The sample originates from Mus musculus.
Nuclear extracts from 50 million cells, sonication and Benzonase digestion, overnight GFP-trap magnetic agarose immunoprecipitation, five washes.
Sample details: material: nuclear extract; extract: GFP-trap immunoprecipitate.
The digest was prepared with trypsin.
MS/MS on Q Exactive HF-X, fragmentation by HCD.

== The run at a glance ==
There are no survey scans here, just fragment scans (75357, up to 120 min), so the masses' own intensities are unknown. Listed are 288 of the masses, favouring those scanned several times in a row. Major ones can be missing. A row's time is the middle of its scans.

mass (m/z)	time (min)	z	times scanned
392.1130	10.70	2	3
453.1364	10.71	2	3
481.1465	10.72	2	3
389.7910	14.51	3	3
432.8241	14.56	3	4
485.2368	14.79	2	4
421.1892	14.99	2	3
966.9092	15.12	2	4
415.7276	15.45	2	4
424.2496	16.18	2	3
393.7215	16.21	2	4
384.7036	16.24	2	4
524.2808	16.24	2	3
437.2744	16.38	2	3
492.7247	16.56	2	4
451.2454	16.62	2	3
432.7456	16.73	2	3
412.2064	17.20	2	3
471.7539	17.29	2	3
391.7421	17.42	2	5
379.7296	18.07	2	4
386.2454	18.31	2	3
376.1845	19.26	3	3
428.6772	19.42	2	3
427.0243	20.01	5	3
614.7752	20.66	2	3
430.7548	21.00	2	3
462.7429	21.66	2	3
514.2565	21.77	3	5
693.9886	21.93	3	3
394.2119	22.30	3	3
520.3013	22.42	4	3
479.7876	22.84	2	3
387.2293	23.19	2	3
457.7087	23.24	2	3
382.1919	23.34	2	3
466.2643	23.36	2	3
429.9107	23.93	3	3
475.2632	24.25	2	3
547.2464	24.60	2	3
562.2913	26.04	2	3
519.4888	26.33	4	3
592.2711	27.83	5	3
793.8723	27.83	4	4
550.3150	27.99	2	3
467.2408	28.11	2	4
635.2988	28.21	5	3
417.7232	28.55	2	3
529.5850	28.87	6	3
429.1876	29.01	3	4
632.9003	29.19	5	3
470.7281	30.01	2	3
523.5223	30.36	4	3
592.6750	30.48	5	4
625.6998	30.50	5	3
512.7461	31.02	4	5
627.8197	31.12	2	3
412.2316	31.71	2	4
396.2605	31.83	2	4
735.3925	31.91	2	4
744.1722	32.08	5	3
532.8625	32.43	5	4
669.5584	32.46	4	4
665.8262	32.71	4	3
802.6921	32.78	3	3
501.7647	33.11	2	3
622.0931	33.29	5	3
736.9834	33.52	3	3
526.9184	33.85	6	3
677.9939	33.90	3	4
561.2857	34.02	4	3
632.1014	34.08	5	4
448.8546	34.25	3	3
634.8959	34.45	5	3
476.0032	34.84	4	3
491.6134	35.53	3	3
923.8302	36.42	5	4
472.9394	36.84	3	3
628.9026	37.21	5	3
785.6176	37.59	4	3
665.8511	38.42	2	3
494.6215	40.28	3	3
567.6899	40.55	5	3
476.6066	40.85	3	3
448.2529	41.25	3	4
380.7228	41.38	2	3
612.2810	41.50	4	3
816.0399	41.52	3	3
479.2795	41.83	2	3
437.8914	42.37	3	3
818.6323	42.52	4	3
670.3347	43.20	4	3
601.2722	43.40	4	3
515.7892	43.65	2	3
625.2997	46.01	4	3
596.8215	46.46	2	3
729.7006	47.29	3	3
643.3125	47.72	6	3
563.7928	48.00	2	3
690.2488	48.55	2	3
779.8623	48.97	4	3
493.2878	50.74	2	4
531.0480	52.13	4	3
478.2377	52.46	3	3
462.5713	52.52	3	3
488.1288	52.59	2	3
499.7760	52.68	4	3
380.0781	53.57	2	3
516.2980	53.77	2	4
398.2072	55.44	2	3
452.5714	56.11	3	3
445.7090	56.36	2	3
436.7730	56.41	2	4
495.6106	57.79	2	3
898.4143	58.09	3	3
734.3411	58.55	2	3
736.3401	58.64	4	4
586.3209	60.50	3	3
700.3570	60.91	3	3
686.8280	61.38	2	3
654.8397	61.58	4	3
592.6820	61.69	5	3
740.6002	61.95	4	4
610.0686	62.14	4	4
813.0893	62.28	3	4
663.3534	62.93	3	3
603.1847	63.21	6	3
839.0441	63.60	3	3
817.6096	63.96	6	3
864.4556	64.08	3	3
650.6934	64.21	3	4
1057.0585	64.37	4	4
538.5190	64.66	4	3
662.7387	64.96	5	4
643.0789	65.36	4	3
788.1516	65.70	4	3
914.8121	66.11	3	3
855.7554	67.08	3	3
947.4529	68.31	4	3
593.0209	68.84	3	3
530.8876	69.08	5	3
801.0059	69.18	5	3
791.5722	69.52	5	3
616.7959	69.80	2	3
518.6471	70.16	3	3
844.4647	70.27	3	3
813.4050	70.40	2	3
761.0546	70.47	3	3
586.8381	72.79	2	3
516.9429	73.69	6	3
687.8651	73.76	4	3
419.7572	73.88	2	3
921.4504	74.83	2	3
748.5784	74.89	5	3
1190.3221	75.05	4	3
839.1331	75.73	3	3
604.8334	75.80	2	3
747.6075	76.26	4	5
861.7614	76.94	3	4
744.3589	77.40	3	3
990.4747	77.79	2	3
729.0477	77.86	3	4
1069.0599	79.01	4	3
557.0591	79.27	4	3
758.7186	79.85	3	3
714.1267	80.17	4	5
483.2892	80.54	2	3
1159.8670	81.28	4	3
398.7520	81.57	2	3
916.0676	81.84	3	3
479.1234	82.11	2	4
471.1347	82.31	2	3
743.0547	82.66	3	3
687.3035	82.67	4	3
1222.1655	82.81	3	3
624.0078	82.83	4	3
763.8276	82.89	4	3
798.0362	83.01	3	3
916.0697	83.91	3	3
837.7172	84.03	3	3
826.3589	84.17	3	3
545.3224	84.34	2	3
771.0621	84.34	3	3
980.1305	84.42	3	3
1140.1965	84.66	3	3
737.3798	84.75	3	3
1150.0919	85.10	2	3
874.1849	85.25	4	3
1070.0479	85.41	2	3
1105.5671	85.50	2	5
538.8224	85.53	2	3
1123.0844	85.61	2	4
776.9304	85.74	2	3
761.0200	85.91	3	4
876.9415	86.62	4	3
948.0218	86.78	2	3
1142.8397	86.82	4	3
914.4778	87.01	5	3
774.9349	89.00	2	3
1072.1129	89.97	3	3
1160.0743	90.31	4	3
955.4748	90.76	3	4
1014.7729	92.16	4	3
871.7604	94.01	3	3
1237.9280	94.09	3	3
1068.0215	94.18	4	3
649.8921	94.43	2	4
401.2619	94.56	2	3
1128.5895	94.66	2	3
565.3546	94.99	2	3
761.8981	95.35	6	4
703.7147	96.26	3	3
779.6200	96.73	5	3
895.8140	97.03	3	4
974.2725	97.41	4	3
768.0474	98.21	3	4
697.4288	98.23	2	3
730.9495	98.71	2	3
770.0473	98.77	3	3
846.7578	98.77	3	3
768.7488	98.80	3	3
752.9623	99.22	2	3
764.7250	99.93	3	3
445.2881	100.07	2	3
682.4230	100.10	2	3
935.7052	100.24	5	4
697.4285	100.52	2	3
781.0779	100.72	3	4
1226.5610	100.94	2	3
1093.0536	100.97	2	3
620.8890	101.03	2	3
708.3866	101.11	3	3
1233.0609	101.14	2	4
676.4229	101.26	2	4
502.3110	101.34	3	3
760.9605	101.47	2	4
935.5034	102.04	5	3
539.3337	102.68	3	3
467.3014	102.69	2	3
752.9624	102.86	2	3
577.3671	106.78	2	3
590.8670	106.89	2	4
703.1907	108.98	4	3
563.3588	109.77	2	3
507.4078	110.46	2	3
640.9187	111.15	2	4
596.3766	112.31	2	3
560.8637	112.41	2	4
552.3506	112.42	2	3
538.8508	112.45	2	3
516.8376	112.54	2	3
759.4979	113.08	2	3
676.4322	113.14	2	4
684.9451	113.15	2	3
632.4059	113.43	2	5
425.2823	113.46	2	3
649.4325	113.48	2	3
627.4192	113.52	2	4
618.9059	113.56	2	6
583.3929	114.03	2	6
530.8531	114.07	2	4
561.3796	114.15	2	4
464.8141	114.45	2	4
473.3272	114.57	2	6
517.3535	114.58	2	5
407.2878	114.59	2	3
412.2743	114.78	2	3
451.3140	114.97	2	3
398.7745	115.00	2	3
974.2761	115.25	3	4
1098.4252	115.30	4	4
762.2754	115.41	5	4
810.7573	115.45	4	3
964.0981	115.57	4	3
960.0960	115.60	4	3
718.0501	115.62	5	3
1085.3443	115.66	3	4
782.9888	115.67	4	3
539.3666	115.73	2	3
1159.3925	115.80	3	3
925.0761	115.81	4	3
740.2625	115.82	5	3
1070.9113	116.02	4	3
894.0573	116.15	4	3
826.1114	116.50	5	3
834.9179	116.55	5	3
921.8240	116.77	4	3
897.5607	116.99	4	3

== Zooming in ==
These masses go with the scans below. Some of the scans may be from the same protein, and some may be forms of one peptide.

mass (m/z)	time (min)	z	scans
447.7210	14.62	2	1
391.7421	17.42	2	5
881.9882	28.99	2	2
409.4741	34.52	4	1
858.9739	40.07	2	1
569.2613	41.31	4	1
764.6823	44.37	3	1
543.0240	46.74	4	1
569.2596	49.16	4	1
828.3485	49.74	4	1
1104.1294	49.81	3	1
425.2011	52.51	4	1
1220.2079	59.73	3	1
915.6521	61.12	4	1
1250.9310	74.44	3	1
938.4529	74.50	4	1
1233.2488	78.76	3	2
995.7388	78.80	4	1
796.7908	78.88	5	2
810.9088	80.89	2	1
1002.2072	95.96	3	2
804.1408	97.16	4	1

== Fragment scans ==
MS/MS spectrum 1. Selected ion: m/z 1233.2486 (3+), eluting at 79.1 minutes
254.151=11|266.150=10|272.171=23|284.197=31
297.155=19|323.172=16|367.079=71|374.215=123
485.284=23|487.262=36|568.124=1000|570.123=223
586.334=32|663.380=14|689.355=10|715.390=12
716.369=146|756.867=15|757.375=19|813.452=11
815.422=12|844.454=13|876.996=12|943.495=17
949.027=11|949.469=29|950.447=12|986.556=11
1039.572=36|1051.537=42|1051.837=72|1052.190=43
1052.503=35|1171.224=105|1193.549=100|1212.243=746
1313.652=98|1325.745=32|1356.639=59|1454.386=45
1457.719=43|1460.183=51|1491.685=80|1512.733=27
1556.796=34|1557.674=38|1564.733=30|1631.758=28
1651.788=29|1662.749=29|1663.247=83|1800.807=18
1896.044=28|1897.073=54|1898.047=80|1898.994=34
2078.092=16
Proposed peptide: ADLMDRLQAALDNEAGGRPAM[Oxidation]EPGNGSLDLGGDAAGR
Chance of being right: 60%
Not ruled out: -
Peaks accounted for: y4 at 374.215 | y8 at 716.369 | y15 at 1356.639 | y19 at 1800.807 | y35 3+ at 1171.224 | b7 at 815.422 | b12 at 1313.652 | b18 2+ at 949.469 | b29 2+ at 1491.685 | b33 2+ at 1662.749 | b33 2+ isotope at 1663.247

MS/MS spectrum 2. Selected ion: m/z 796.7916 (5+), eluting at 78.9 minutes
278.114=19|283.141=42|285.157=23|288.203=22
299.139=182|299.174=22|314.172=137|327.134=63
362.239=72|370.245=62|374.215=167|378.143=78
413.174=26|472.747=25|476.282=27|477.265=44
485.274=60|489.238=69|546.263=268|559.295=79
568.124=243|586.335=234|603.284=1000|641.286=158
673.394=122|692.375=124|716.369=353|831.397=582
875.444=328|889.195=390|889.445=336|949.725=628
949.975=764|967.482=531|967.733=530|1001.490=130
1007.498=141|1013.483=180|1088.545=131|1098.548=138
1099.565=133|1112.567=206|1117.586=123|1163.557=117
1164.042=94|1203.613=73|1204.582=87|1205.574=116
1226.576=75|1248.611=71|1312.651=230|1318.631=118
Proposed peptide: GLKADLMDRLQAALDNEAGGRPAMEPGNGSLDLGGDAAGR
Chance of being right: 90%
Not ruled out: -
Peaks accounted for: y4 at 374.215 | y5 at 489.238 | y6 at 546.263 | y7 at 603.284 | y8 at 716.369 | y9 at 831.397 | y10 2+ at 472.747 | b4 at 370.245 | b5 at 485.274 | b13 2+ at 692.375 | b25 2+ at 1312.651 | b25 3+ at 875.444

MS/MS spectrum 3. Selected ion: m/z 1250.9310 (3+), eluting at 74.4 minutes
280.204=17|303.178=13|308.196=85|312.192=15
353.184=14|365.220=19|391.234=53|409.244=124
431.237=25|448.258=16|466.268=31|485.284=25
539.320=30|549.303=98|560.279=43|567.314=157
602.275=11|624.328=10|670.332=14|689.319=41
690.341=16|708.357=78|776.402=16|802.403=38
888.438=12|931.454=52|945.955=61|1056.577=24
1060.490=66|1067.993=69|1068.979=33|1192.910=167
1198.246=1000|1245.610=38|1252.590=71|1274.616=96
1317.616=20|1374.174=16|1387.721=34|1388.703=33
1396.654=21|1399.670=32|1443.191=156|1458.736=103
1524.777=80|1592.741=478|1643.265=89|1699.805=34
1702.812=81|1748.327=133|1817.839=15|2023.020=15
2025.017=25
Proposed peptide: GTPPLTPSDSPQARPAASAMDEDALTLEELEEQQR
Chance of being right: 99%
Not ruled out: -
Peaks accounted for: y2 at 303.178 | y3 at 431.237 | y4 at 560.279 | y5 at 689.319 | y6 at 802.403 | y7 at 931.454 | y8 at 1060.490 | y10 at 1274.616 | y11 at 1387.721 | y12 at 1458.736 | y14 at 1702.812 | y15 at 1817.839 | y25 2+ at 1399.670 | y26 2+ at 1443.191 | y29 2+ at 1592.741 | y30 2+ at 1643.265 | y31 2+ at 1699.805 | y32 2+ at 1748.327 | y33 3+ at 1198.246 | b4 at 353.184 | b5 at 466.268 | b6 at 567.314 | b5-H2O at 448.258 | b6-H2O at 549.303 | a6 at 539.320 | internal-PPL at 308.196 | internal-PLT at 312.192 | internal-TPPL at 409.244

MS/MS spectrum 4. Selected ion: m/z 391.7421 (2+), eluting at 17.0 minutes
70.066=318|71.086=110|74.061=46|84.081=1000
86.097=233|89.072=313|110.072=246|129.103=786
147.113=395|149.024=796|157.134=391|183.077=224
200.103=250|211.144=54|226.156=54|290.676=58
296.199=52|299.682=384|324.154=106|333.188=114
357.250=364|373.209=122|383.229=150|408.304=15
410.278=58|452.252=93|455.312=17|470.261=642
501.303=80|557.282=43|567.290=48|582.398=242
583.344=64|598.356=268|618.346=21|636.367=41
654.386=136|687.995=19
Proposed peptide: KALPPEK
Chance of being right: 99%
Not ruled out: -
Peaks accounted for: y1 at 147.113 | y3 at 373.209 | y4 at 470.261 | y5 at 583.344 | y6 at 654.386 | b4 at 410.278 | b6 at 636.367 | y1-H2O at 129.103 | y4-H2O at 452.252 | b3-NH3 at 296.199 | precursor-NH3 2+ at 383.229 | internal-PPE at 324.154 | immonium P at 70.066 | immonium K-NH3 at 84.081 | immonium L/I at 86.097

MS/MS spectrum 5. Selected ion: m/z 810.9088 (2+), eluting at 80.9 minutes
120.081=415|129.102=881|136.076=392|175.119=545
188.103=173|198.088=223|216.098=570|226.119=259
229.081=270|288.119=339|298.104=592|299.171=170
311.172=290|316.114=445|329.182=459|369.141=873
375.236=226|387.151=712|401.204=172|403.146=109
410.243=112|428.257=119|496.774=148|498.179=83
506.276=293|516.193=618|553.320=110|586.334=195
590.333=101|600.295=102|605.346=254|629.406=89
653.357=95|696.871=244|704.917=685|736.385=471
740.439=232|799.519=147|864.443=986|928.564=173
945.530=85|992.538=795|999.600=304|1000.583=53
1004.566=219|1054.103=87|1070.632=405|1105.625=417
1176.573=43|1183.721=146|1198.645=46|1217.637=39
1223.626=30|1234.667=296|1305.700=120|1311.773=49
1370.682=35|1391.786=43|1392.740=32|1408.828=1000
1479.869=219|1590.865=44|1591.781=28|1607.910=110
Proposed peptide: [Acetyl]-ADSAELKQMVMSLR
Chance of being right: 99%
Not ruled out: -
Peaks accounted for: y1 at 175.119 | y3 at 375.236 | y4 at 506.276 | y5 at 605.346 | y6 at 736.385 | y7 at 864.443 | y8 at 992.538 | y8 2+ at 496.774 | y9 at 1105.625 | y9 2+ at 553.320 | y10 at 1234.667 | y11 at 1305.700 | y11 2+ at 653.357 | y12 at 1392.740 | y12 2+ at 696.871 | b2 at 229.081 | b3 at 316.114 | b4 at 387.151 | b5 at 516.193 | y10-NH3 at 1217.637 | b3-H2O at 298.104 | b4-H2O at 369.141 | b5-H2O at 498.179 | a3 at 288.119 | internal-SAEL at 401.204 | internal-DSAE at 403.146

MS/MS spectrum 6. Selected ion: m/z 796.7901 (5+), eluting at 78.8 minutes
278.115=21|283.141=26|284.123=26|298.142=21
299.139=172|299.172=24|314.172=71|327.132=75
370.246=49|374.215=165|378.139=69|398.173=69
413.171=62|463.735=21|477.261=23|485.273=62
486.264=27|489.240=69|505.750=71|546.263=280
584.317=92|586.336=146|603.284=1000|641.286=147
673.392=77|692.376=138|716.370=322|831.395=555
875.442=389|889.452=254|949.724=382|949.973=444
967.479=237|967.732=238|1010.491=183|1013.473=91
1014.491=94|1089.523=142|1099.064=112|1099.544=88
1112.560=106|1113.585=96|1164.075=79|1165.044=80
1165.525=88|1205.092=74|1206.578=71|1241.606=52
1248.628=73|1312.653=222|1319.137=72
Same precursor as scan 2 and at about the same time. Recurring here: scan 2's b25 2+, b25 3+, y4, y5, y6, y7, y8 and y9.
Proposed peptide: GLKADLMDRLQAALDNEAGGRPAMEPGNGSLDLGGDAAGR
Chance of being right: 90%
Not ruled out: -
Peaks accounted for: y4 at 374.215 | y5 at 489.240 | y6 at 546.263 | y7 at 603.284 | y8 at 716.370 | y9 at 831.395 | b4 at 370.246 | b5 at 485.273 | b13 2+ at 692.376 | b25 2+ at 1312.653 | b25 3+ at 875.442 | y10-H2O 2+ at 463.735 | y11-NH3 at 1014.491 | internal-EPG at 284.123

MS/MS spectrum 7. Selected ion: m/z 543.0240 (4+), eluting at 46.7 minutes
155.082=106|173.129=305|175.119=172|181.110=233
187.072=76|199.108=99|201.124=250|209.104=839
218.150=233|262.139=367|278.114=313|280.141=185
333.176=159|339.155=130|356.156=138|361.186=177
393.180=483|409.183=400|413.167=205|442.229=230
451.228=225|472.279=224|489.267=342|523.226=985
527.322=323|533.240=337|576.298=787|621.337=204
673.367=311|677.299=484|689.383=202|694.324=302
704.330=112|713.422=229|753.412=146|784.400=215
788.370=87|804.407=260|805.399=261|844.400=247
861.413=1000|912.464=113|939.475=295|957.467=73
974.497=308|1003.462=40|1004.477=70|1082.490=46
Proposed peptide: HAAENPGKYNILGT[Dehydrated]NTIMDK
Chance of being right: 80%
Not ruled out: HAAENPGKYNILGTNT[Dehydrated]IMDK (prob. 5%)
The doubt is over which residue is modified.
Peaks accounted for (first sequence): y2 at 262.139 | y3 at 393.180 | y8 at 861.413 | y9 at 974.497 | b2 at 209.104 | b3 at 280.141 | b4 at 409.183 | b5 at 523.226 | b7 at 677.299 | b7 2+ at 339.155 | b8 at 805.399 | y6-NH3 at 704.330 | y9-NH3 at 957.467 | b8-NH3 at 788.370 | b10-NH3 2+ at 533.240 | a2 at 181.110 | internal-PG at 155.082 | internal-YN at 278.114 | internal-GT[Dehydrated]NT at 356.156 | internal-PGKYNI at 673.367

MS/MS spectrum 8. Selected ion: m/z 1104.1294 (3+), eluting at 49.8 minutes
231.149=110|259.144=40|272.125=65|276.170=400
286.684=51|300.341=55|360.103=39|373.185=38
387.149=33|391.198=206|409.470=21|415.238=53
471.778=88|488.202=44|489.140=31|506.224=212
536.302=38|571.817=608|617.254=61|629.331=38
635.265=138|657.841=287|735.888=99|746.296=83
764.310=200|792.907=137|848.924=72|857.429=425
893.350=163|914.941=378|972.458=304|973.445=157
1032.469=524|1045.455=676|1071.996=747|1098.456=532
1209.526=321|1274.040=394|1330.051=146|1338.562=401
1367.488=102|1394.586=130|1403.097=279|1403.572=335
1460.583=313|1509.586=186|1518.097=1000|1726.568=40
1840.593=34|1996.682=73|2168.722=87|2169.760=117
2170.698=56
Proposed peptide: FKDDEEEEDDDDDENGVGDAELQEQLRR
Chance of being right: 99%
Not ruled out: -
Peaks accounted for: y4 2+ at 286.684 | y6 2+ at 415.238 | y7 2+ at 471.778 | y8 2+ at 536.302 | y9 2+ at 571.817 | y10 2+ at 629.331 | y11 2+ at 657.841 | y13 2+ at 735.888 | y14 2+ at 792.907 | y15 2+ at 857.429 | y16 2+ at 914.941 | y17 2+ at 972.458 | y21 2+ at 1209.526 | y22 2+ at 1274.040 | y23 2+ at 1338.562 | y24 2+ at 1403.097 | y25 2+ at 1460.583 | y26 2+ at 1518.097 | b2 at 276.170 | b3 at 391.198 | b4 at 506.224 | b5 at 635.265 | b6 at 764.310 | b7 at 893.350 | b11 at 1367.488 | b14 at 1726.568 | b15 at 1840.593 | b17 at 1996.682 | y15-NH3 2+ at 848.924 | y23-NH3 2+ at 1330.051 | y26-NH3 2+ at 1509.586 | b2-NH3 at 259.144 | b3-H2O at 373.185 | b5-H2O at 617.254 | b6-H2O at 746.296 | precursor-NH3 3+ at 1098.456 | internal-VGD at 272.125 | internal-DDE at 360.103 | internal-KDDE at 488.202

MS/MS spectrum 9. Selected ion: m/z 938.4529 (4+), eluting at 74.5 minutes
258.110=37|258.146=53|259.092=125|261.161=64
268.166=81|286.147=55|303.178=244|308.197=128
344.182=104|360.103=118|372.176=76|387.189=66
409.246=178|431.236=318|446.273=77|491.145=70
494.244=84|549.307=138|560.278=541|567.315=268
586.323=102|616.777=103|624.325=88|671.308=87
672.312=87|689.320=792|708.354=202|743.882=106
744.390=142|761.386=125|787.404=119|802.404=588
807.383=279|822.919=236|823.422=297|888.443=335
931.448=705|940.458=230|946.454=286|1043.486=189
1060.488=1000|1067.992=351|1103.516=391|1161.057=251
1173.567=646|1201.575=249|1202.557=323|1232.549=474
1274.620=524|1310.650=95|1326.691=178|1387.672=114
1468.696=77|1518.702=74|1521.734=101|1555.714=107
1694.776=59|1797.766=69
The same neutral mass as scan 3, at another charge and at about the same time. The peaks in common include that scan's y2, y3, y4, y5, y6, y7, y8 and y10.
Proposed peptide: GTPPLTPSDSPQARPAASAMDEDALTLEELEEQQR
Chance of being right: 90%
Not ruled out: -
Peaks accounted for: y2 at 303.178 | y3 at 431.236 | y4 at 560.278 | y5 at 689.320 | y6 at 802.404 | y7 at 931.448 | y8 at 1060.488 | y9 at 1173.567 | y10 at 1274.620 | b6 at 567.315 | b16 2+ at 787.404 | b17 2+ at 822.919 | y2-NH3 at 286.147 | y5-H2O at 671.308 | b6-H2O at 549.307 | internal-EQ at 258.110 | internal-EE at 259.092 | internal-PPL at 308.197 | internal-TLE at 344.182 | internal-DED at 360.103 | internal-LEE at 372.176 | internal-TPPL at 409.246 | internal-MDED at 491.145 | b17 2+ isotope at 823.422

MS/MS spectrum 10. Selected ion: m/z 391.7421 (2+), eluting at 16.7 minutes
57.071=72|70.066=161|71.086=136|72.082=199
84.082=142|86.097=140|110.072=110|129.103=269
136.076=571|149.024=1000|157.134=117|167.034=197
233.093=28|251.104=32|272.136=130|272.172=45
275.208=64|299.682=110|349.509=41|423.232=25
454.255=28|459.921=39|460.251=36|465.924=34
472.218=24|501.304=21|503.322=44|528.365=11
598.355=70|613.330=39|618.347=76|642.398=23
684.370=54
Proposed peptide: ALPPEKK
Chance of being right: 55%
Not ruled out: -
Peaks accounted for: y2 at 275.208 | y4 at 501.304 | y5 at 598.355 | y5 2+ at 299.682 | y1-H2O at 129.103 | a2 at 157.134 | immonium P at 70.066 | immonium K-NH3 at 84.082 | immonium L/I at 86.097

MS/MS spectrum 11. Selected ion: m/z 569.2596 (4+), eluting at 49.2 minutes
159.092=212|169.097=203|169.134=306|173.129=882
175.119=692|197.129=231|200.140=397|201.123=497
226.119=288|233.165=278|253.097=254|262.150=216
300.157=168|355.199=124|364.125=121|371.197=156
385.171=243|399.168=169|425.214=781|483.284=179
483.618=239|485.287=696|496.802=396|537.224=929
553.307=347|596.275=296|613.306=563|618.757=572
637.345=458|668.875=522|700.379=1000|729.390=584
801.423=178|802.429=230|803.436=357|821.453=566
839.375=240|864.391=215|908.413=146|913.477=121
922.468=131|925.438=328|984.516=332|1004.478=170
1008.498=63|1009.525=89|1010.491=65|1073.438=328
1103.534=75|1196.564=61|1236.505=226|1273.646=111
Proposed peptide: [Glu->pyro-Glu]-EDHGRGYFEYIEENKYSR
Chance of being right: 65%
Not ruled out: -
Peaks accounted for: y1 at 175.119 | y2 at 262.150 | y3 at 425.214 | y4 at 553.307 | y7 at 925.438 | b3 at 364.125 | b7 2+ at 399.168 | b9 at 1073.438 | b9 2+ at 537.224 | b10 at 1236.505 | b10 2+ at 618.757 | y7-NH3 at 908.413

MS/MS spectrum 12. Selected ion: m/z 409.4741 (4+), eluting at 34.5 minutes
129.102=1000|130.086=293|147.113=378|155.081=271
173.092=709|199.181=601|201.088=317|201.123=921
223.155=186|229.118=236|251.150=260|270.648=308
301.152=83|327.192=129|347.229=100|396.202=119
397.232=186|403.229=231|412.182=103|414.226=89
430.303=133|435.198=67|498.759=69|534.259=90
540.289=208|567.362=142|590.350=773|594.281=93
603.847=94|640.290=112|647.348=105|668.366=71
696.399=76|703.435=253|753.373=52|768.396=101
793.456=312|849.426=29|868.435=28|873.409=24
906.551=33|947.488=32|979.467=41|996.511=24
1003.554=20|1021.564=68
Proposed peptide: AEVEGKDLPEHAVLK
Chance of being right: 99%
Not ruled out: -
Peaks accounted for: y1 at 147.113 | y4 at 430.303 | y5 at 567.362 | y6 at 696.399 | y7 at 793.456 | y7 2+ at 397.232 | y8 at 906.551 | y9 at 1021.564 | y11 2+ at 603.847 | y12 2+ at 668.366 | b2 at 201.088 | y1-H2O at 129.102 | y1-NH3 at 130.086 | y9-H2O at 1003.554 | b11-H2O 2+ at 594.281 | a2 at 173.092 | internal-GKD at 301.152 | internal-PEHA at 435.198 | internal-PEHAVL at 647.348
Probably co-isolated: HLYTKDIDIHEVR, charge 4, m/z 410.47; its peaks: b2 at 251.150 | y3 at 403.229 | y4 at 540.289 | y6 at 768.396 | y8 at 996.511

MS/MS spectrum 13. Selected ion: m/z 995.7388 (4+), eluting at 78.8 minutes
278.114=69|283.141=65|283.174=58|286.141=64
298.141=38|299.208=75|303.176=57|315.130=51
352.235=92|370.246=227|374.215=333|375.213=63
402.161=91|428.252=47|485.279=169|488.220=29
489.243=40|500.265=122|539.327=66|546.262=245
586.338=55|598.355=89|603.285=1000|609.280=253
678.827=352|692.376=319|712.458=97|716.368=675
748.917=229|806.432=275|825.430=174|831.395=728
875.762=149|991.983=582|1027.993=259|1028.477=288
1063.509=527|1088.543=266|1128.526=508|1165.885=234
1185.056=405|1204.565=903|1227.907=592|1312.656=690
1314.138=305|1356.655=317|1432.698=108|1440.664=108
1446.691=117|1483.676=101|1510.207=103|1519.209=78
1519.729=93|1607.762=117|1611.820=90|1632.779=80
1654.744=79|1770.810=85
The same neutral mass as scan 2, in a different charge state and at about the same time. The peaks in common include scan 2's b13 2+, b25 2+, y4, y5, y6, y7, y8 and y9.
Proposed peptide: GLKADLMDRLQAALDNEAGGRPAMEPGNGSLDLGGDAAGR
Chance of being right: 90%
Not ruled out: -
Peaks accounted for: y3 at 303.176 | y4 at 374.215 | y5 at 489.243 | y6 at 546.262 | y7 at 603.285 | y8 at 716.368 | y9 at 831.395 | y12 at 1088.543 | y15 at 1356.655 | y15 2+ at 678.827 | y22 2+ at 1027.993 | y23 2+ at 1063.509 | y25 2+ at 1185.056 | y35 3+ at 1165.885 | y37 3+ at 1227.907 | b3 at 299.208 | b4 at 370.246 | b5 at 485.279 | b6 at 598.355 | b13 2+ at 692.376 | b14 2+ at 748.917 | b15 at 1611.820 | b15 2+ at 806.432 | b19 2+ at 991.983 | b25 2+ at 1312.656 | b28 2+ at 1446.691 | b32 2+ at 1632.779 | b4-H2O at 352.235 | b30-NH3 2+ at 1510.207 | internal-DLG at 286.141 | internal-NEA at 315.130 | internal-LKAD at 428.252

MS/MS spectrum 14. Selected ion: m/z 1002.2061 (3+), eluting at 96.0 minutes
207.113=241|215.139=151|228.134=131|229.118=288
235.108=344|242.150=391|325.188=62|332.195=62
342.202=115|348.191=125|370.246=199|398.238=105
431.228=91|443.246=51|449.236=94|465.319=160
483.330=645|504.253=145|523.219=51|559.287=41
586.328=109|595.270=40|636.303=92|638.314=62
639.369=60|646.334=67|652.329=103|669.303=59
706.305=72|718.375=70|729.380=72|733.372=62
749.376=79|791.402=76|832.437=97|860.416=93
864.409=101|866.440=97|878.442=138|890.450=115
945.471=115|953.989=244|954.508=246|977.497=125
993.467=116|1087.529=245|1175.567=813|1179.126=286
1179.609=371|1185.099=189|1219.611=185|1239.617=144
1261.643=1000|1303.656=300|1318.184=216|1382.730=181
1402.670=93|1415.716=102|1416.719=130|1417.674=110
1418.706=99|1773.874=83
Proposed peptide: LQKLPFYDLLDELIKPTSLASDNSQR
Chance of being right: 90%
Not ruled out: -
Peaks accounted for: y4 at 504.253 | y6 at 706.305 | y11 at 1175.567 | y12 at 1303.656 | y12 2+ at 652.329 | y16 at 1773.874 | y22 2+ at 1261.643 | y23 2+ at 1318.184 | b2 at 242.150 | b3 at 370.246 | b4 at 483.330 | y16-H2O 2+ at 878.442 | b4-H2O at 465.319 | b12-H2O 2+ at 729.380 | internal-DL at 229.118 | internal-DLL at 342.202 | internal-PFYD at 523.219 | internal-PFYDL at 636.303

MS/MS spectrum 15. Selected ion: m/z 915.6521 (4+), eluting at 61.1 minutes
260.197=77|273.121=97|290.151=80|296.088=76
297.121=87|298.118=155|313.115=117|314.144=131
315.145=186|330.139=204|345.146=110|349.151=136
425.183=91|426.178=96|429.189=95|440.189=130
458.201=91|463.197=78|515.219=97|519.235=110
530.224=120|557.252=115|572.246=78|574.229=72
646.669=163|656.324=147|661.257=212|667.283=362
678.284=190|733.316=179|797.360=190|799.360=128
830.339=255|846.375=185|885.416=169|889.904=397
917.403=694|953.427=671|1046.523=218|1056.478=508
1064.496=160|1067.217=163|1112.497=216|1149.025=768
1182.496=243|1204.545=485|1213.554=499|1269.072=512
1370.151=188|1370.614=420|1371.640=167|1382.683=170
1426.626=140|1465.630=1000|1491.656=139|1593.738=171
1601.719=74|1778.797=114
Proposed peptide: NQSQGYNQWQQ[Deamidated]GQFWGQKPWSQHYHQGYY
Chance of being right: 65%
Not ruled out: NQSQGYNQWQ[Deamidated]QGQFWGQKPWSQHYHQGYY (prob. 20%); NQSQGYNQWQQGQ[Deamidated]FWGQKPWSQHYHQGYY (prob. 5%); NQSQGYN[Deamidated]QWQQGQFWGQKPWSQHYHQGYY (prob. 5%)
The doubt is over which residue is modified.
Peaks accounted for (first sequence): y2 at 345.146 | y4 at 530.224 | y5 at 667.283 | y6 at 830.339 | y9 at 1182.496 | y11 at 1465.630 | y11 2+ at 733.316 | y12 at 1593.738 | y12 2+ at 797.360 | y14 at 1778.797 | y14 2+ at 889.904 | y16 2+ at 1056.478 | y18 2+ at 1149.025 | y19 2+ at 1213.554 | y21 2+ at 1370.614 | y23 2+ at 1491.656 | y25 2+ at 1601.719 | b3 at 330.139 | b4 at 458.201 | b5 at 515.219 | b6 at 678.284 | y19-H2O 2+ at 1204.545 | y20-NH3 2+ at 1269.072 | b3-NH3 at 313.115 | b4-H2O at 440.189 | b6-NH3 at 661.257 | internal-SQG at 273.121 | internal-QW at 315.145 | internal-QGY at 349.151 | internal-NQW at 429.189 | internal-GQFW at 519.235 | internal-QWQQ[Deamidated] at 572.246

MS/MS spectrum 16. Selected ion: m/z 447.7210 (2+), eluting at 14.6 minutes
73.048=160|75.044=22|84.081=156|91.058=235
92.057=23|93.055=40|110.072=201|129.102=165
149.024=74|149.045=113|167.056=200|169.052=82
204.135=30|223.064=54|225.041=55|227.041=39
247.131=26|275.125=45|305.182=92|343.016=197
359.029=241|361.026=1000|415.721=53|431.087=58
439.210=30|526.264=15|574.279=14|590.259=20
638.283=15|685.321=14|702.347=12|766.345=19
Proposed peptide: KQM[Oxidation]ADTGK
Chance of being right: 90%
Not ruled out: -
Peaks accounted for: y2 at 204.135 | y3 at 305.182 | y6 at 638.283 | y7 at 766.345 | b5 at 590.259 | y1-H2O at 129.102 | y7-CH4SO at 702.347 | b5-CH4SO at 526.264 | precursor-CH4SO 2+ at 415.721 | precursor-NH3 2+ at 439.210 | immonium K-NH3 at 84.081

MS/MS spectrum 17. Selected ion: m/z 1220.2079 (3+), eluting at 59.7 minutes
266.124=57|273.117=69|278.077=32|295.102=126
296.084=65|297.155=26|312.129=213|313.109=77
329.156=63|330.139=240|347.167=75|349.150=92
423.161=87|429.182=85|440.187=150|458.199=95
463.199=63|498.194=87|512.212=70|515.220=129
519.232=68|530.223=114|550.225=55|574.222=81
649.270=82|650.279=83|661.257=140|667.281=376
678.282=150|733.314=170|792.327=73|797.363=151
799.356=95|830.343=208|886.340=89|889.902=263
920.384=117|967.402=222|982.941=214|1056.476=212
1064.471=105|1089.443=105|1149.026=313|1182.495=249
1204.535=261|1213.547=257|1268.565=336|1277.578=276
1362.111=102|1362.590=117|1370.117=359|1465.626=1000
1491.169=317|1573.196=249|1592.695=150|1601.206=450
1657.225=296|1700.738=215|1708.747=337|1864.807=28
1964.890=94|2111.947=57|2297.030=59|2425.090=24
Proposed peptide: NQSQGYNQWQQGQFWGQKPWSQHYHQGYY
Chance of being right: 99%
Not ruled out: -
Peaks accounted for: y4 at 530.223 | y5 at 667.281 | y6 at 830.343 | y7 at 967.402 | y9 at 1182.495 | y11 at 1465.626 | y11 2+ at 733.314 | y12 2+ at 797.363 | y14 2+ at 889.902 | y15 at 1964.890 | y15 2+ at 982.941 | y16 at 2111.947 | y16 2+ at 1056.476 | y18 at 2297.030 | y18 2+ at 1149.026 | y19 at 2425.090 | y21 2+ at 1370.117 | y23 2+ at 1491.169 | y25 2+ at 1601.206 | y27 2+ at 1708.747 | b3 at 330.139 | b4 at 458.199 | b5 at 515.220 | b6 at 678.282 | b7 at 792.327 | b8 at 920.384 | b11 at 1362.590 | y4-H2O at 512.212 | y19-NH3 2+ at 1204.535 | y20-NH3 2+ at 1268.565 | y25-NH3 2+ at 1592.695 | b3-H2O at 312.129 | b4-H2O at 440.187 | b5-NH3 at 498.194 | b6-NH3 at 661.257 | b9-NH3 at 1089.443 | internal-QH at 266.124 | internal-SQG at 273.117 | internal-QGY at 349.150 | internal-GQFW at 519.232 | internal-PWSQHY at 799.356

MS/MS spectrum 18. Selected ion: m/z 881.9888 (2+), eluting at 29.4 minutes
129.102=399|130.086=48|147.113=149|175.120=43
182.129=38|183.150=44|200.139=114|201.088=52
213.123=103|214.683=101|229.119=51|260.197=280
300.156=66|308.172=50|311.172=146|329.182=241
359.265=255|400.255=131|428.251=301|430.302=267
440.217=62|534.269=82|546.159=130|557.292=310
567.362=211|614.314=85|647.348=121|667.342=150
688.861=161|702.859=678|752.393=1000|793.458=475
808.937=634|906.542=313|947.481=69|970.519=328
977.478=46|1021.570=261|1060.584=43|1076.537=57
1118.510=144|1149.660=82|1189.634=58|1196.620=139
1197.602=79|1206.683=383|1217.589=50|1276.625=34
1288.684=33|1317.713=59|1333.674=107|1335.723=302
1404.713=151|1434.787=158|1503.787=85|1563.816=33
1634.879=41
Relative to scan 12, this peptide measures about 128.10 Da heavier. Shared peaks include that scan's y1, y4, y5, y7, y8 and y9. Shifted by that mass: that scan's b2 to 329.182 (b3 here).
Proposed peptide: KAEVEGKDLPEHAVLK
Chance of being right: 99%
Not ruled out: -
Peaks accounted for: y1 at 147.113 | y2 at 260.197 | y3 at 359.265 | y4 at 430.302 | y5 at 567.362 | y7 at 793.458 | y8 at 906.542 | y9 at 1021.570 | y10 at 1149.660 | y11 at 1206.683 | y12 at 1335.723 | y13 at 1434.787 | y15 at 1634.879 | b2 at 200.139 | b3 at 329.182 | b4 at 428.251 | b5 at 557.292 | b6 at 614.314 | b9 at 970.519 | b11 at 1196.620 | b12 at 1333.674 | b12 2+ at 667.342 | b13 at 1404.713 | b13 2+ at 702.859 | b14 at 1503.787 | b14 2+ at 752.393 | b15 2+ at 808.937 | y1-H2O at 129.102 | y1-NH3 at 130.086 | y12-H2O at 1317.713 | b2-H2O at 182.129 | b3-H2O at 311.172 | a4 at 400.255 | internal-AE at 201.088 | internal-EV at 229.119 | internal-AEV at 300.156 | internal-HAV at 308.172 | internal-PEHAV at 534.269 | internal-PEHAVL at 647.348

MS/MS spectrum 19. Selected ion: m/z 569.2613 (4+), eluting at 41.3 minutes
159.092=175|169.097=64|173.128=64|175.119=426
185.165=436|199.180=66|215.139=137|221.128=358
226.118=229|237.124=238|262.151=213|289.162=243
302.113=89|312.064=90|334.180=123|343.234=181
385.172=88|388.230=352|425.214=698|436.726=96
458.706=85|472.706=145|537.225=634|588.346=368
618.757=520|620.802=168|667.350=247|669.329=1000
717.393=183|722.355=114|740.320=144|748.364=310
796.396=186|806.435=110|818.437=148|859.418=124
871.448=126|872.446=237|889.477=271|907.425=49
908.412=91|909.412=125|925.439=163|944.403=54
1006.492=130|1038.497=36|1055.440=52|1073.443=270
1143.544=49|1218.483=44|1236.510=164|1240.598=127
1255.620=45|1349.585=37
Proposed peptide: [Glu->pyro-Glu]-EDHGRGYFEYIEENKYSR
Chance of being right: 60%
Not ruled out: -
Peaks accounted for: y1 at 175.119 | y2 at 262.151 | y3 at 425.214 | y5 at 667.350 | y5 2+ at 334.180 | y6 at 796.396 | y7 at 925.439 | b8 at 944.403 | b8 2+ at 472.706 | b9 at 1073.443 | b9 2+ at 537.225 | b10 at 1236.510 | b10 2+ at 618.757 | b11 at 1349.585 | y7-H2O at 907.425 | y7-NH3 at 908.412 | b9-H2O at 1055.440

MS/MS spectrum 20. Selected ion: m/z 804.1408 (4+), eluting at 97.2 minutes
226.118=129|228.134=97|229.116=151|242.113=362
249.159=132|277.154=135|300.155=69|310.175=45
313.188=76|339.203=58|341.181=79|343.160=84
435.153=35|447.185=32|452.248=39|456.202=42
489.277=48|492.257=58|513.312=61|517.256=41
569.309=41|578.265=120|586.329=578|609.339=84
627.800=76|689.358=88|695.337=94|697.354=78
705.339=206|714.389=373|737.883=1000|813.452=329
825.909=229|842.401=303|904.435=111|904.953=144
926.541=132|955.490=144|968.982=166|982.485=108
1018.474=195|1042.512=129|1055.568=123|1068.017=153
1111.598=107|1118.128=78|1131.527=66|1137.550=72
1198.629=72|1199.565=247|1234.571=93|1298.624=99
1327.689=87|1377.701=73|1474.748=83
Proposed peptide: [Acetyl]-AAGVDFGDLELFEAFDPPEESTPKPVHTR
Chance of being right: 90%
Not ruled out: -
Peaks accounted for: y5 at 609.339 | y12 at 1377.701 | y12 2+ at 689.358 | y13 at 1474.748 | y13 2+ at 737.883 | y13 3+ at 492.257 | y16 2+ at 904.435 | y17 2+ at 968.982 | y18 2+ at 1042.512 | y18 3+ at 695.337 | b3 at 242.113 | b4 at 341.181 | b5 at 456.202 | a4 at 313.188 | internal-AGV at 228.134 | internal-AGVD at 343.160

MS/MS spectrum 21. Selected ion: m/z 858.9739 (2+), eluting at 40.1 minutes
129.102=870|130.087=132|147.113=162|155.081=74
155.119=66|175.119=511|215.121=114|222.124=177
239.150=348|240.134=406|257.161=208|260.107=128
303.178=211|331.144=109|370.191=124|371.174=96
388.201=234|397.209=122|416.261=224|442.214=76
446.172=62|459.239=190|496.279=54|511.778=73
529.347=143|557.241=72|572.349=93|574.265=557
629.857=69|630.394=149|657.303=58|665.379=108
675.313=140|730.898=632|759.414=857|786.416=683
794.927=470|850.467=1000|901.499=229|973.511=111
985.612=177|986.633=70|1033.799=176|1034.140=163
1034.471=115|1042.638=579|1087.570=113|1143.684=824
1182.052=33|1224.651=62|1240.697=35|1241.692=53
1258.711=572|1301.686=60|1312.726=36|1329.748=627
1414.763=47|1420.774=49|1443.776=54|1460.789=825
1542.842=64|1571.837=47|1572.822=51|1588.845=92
Proposed peptide: KQMADTGKLNTLLQR
Chance of being right: 99%
Not ruled out: -
Peaks accounted for: y1 at 175.119 | y2 at 303.178 | y3 at 416.261 | y4 at 529.347 | y5 at 630.394 | y8 at 985.612 | y9 at 1042.638 | y10 at 1143.684 | y10 2+ at 572.349 | y11 at 1258.711 | y11 2+ at 629.857 | y12 at 1329.748 | y12 2+ at 665.379 | y13 at 1460.789 | y13 2+ at 730.898 | y14 at 1588.845 | y14 2+ at 794.927 | b2 at 257.161 | b3 at 388.201 | b4 at 459.239 | b5 at 574.265 | b6 at 675.313 | b9 at 973.511 | b12 at 1301.686 | b13 at 1414.763 | b14 at 1542.842 | y11-H2O at 1240.697 | y11-NH3 at 1241.692 | y12-NH3 at 1312.726 | y14-NH3 2+ at 786.416 | b2-H2O at 239.150 | b2-NH3 at 240.134 | b3-H2O at 370.191 | b3-NH3 at 371.174 | b4-NH3 at 442.214 | b5-NH3 at 557.241 | b6-H2O at 657.303 | precursor-NH3 2+ at 850.467 | internal-QM at 260.107 | internal-QMA at 331.144 | internal-QMAD at 446.172

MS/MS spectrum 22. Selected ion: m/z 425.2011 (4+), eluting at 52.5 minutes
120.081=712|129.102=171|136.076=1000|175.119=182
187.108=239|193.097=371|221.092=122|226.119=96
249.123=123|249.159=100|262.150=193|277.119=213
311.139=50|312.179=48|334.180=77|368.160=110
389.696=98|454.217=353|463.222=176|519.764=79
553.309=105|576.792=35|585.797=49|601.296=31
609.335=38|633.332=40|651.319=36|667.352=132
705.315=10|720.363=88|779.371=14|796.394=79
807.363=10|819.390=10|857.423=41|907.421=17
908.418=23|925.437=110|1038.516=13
Proposed peptide: GYFEYIEENKYSR
Chance of being right: 99%
Not ruled out: -
Peaks accounted for: y1 at 175.119 | y2 at 262.150 | y4 at 553.309 | y5 at 667.352 | y5 2+ at 334.180 | y6 at 796.394 | y7 at 925.437 | y7 2+ at 463.222 | y8 at 1038.516 | y8 2+ at 519.764 | y9 2+ at 601.296 | b2 at 221.092 | b3 at 368.160 | y6-NH3 at 779.371 | y6-H2O 2+ at 389.696 | y7-H2O at 907.421 | y7-NH3 at 908.418 | y7-H2O 2+ at 454.217 | a2 at 193.097 | internal-FE-CO at 249.123 | internal-FE at 277.119 | internal-YF at 311.139 | immonium F at 120.081 | immonium Y at 136.076

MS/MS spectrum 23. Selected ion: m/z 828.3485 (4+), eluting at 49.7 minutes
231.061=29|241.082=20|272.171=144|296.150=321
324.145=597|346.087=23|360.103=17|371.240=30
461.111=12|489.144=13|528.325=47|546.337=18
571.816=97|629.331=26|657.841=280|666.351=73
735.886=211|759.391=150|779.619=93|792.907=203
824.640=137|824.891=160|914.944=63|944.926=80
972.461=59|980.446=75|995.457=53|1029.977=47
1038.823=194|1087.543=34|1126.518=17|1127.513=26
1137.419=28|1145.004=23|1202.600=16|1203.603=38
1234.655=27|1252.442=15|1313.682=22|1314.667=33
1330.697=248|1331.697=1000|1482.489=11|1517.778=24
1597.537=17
Same neutral mass as scan 8, at another charge and at about the same time. The peaks in common include scan 8's y9 2+, y10 2+, y11 2+, y13 2+, y14 2+, y16 2+ and y17 2+.
Proposed peptide: FKDDEEEEDDDDDENGVGDAELQEQLRR
Chance of being right: 90%
Not ruled out: -
Peaks accounted for: y9 2+ at 571.816 | y10 2+ at 629.331 | y11 at 1314.667 | y11 2+ at 657.841 | y13 2+ at 735.886 | y14 2+ at 792.907 | y16 2+ at 914.944 | y17 2+ at 972.461 | y18 2+ at 1029.977 | y20 2+ at 1145.004 | b9 at 1137.419 | b10 at 1252.442 | b12 at 1482.489 | b13 at 1597.537 | internal-DDD at 346.087 | internal-DDE at 360.103 | internal-DDEE at 489.144

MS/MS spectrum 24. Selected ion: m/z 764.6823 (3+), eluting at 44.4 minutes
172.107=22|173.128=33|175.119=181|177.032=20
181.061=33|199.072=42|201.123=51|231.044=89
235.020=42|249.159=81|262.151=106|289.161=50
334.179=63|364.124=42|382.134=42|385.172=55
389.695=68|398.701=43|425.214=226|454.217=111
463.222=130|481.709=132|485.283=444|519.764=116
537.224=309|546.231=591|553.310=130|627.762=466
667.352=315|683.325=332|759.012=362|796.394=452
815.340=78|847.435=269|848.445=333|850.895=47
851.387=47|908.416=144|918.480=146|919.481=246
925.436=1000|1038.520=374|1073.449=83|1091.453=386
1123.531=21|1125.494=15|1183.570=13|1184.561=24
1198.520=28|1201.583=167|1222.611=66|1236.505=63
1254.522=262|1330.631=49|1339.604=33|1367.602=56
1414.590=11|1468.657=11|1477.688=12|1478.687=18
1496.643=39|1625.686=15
Relative to scan 22, this peptide measures about 594.25 Da heavier. The peaks in common include scan 22's y4, y5, y5 2+, y6, y7, y7 2+, y8 and y8 2+. Shifted by that mass: scan 22's b2 to 815.340 (b7 here).
Proposed peptide: EDHGRGYFEYIEENKYSR
Chance of being right: 99%
Not ruled out: -
Peaks accounted for: y1 at 175.119 | y2 at 262.151 | y3 at 425.214 | y4 at 553.310 | y5 at 667.352 | y5 2+ at 334.179 | y6 at 796.394 | y6 2+ at 398.701 | y7 at 925.436 | y7 2+ at 463.222 | y8 at 1038.520 | y8 2+ at 519.764 | y9 at 1201.583 | y10 at 1330.631 | y11 at 1477.688 | y16 3+ at 683.325 | b3 at 382.134 | b7 at 815.340 | b8 2+ at 481.709 | b9 at 1091.453 | b9 2+ at 546.231 | b10 at 1254.522 | b10 2+ at 627.762 | b11 at 1367.602 | b12 at 1496.643 | b13 at 1625.686 | y6-H2O 2+ at 389.695 | y7-NH3 at 908.416 | y7-H2O 2+ at 454.217 | y9-H2O at 1183.570 | y9-NH3 at 1184.561 | b3-H2O at 364.124 | b9-H2O at 1073.449 | b9-H2O 2+ at 537.224 | b10-H2O at 1236.505 | a11 at 1339.604 | a12 at 1468.657 | precursor-NH3 3+ at 759.012 | y11 isotope at 1478.687

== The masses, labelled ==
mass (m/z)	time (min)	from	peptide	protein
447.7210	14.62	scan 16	KQM[Oxidation]ADTGK	Hnrnpu
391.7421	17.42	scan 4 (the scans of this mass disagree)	KALPPEK	Hnrnpu
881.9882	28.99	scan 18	KAEVEGKDLPEHAVLK	Hnrnpu
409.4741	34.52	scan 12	AEVEGKDLPEHAVLK	Hnrnpu
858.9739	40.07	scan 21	KQMADTGKLNTLLQR	Hnrnpu
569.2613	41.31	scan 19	[Glu->pyro-Glu]-EDHGRGYFEYIEENKYSR (uncertain)	Hnrnpu, if the peptide is right
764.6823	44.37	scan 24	EDHGRGYFEYIEENKYSR	Hnrnpu
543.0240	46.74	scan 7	HAAENPGKYNILGT[Dehydrated]NTIMDK (site uncertain)	Hnrnpu
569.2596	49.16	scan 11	[Glu->pyro-Glu]-EDHGRGYFEYIEENKYSR (uncertain)	Hnrnpu, if the peptide is right
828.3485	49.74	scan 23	FKDDEEEEDDDDDENGVGDAELQEQLRR	Zcchc8
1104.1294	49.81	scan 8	FKDDEEEEDDDDDENGVGDAELQEQLRR	Zcchc8
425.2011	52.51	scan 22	GYFEYIEENKYSR	Hnrnpu
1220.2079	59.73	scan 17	NQSQGYNQWQQGQFWGQKPWSQHYHQGYY	Hnrnpu
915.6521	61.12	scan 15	NQSQGYNQWQQ[Deamidated]GQFWGQKPWSQHYHQGYY (site uncertain)	Hnrnpu
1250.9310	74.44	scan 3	GTPPLTPSDSPQARPAASAMDEDALTLEELEEQQR	Zcchc8
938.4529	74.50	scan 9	GTPPLTPSDSPQARPAASAMDEDALTLEELEEQQR	Zcchc8
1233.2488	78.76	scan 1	ADLMDRLQAALDNEAGGRPAM[Oxidation]EPGNGSLDLGGDAAGR (uncertain)	Hnrnpu, if the peptide is right
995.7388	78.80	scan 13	GLKADLMDRLQAALDNEAGGRPAMEPGNGSLDLGGDAAGR	Hnrnpu
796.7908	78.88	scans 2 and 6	GLKADLMDRLQAALDNEAGGRPAMEPGNGSLDLGGDAAGR	Hnrnpu
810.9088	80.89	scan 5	[Acetyl]-ADSAELKQMVMSLR	Pias1
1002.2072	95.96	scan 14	LQKLPFYDLLDELIKPTSLASDNSQR	Pias1
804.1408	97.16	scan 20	[Acetyl]-AAGVDFGDLELFEAFDPPEESTPKPVHTR	Zcchc8

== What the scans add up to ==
- Scans 2, 4, 6, 7, 12, 13, 15, 16, 17, 18, 21, 22 and 24: 10 peptides of Heterogeneous nuclear ribonucleoprotein U (Hnrnpu, Q8VEK3). These scans cover residues 29-68, 227-244, 493-512, 520-534, 596-611, 651-657 and 772-800 of its 800 residues. Scans 1, 10, 11 and 19 may belong here too.
- Scans 3, 8, 9, 20 and 23: 3 peptides of Zinc finger CCHC domain-containing protein 8 (Zcchc8, Q9CYA6). These scans cover residues 2-58 and 494-528 of its 709 residues.
- Scans 5 and 14: 2 peptides of E3 SUMO-protein ligase PIAS1 (Pias1, O88907). These scans cover residues 2-15 and 138-163 of its 651 residues.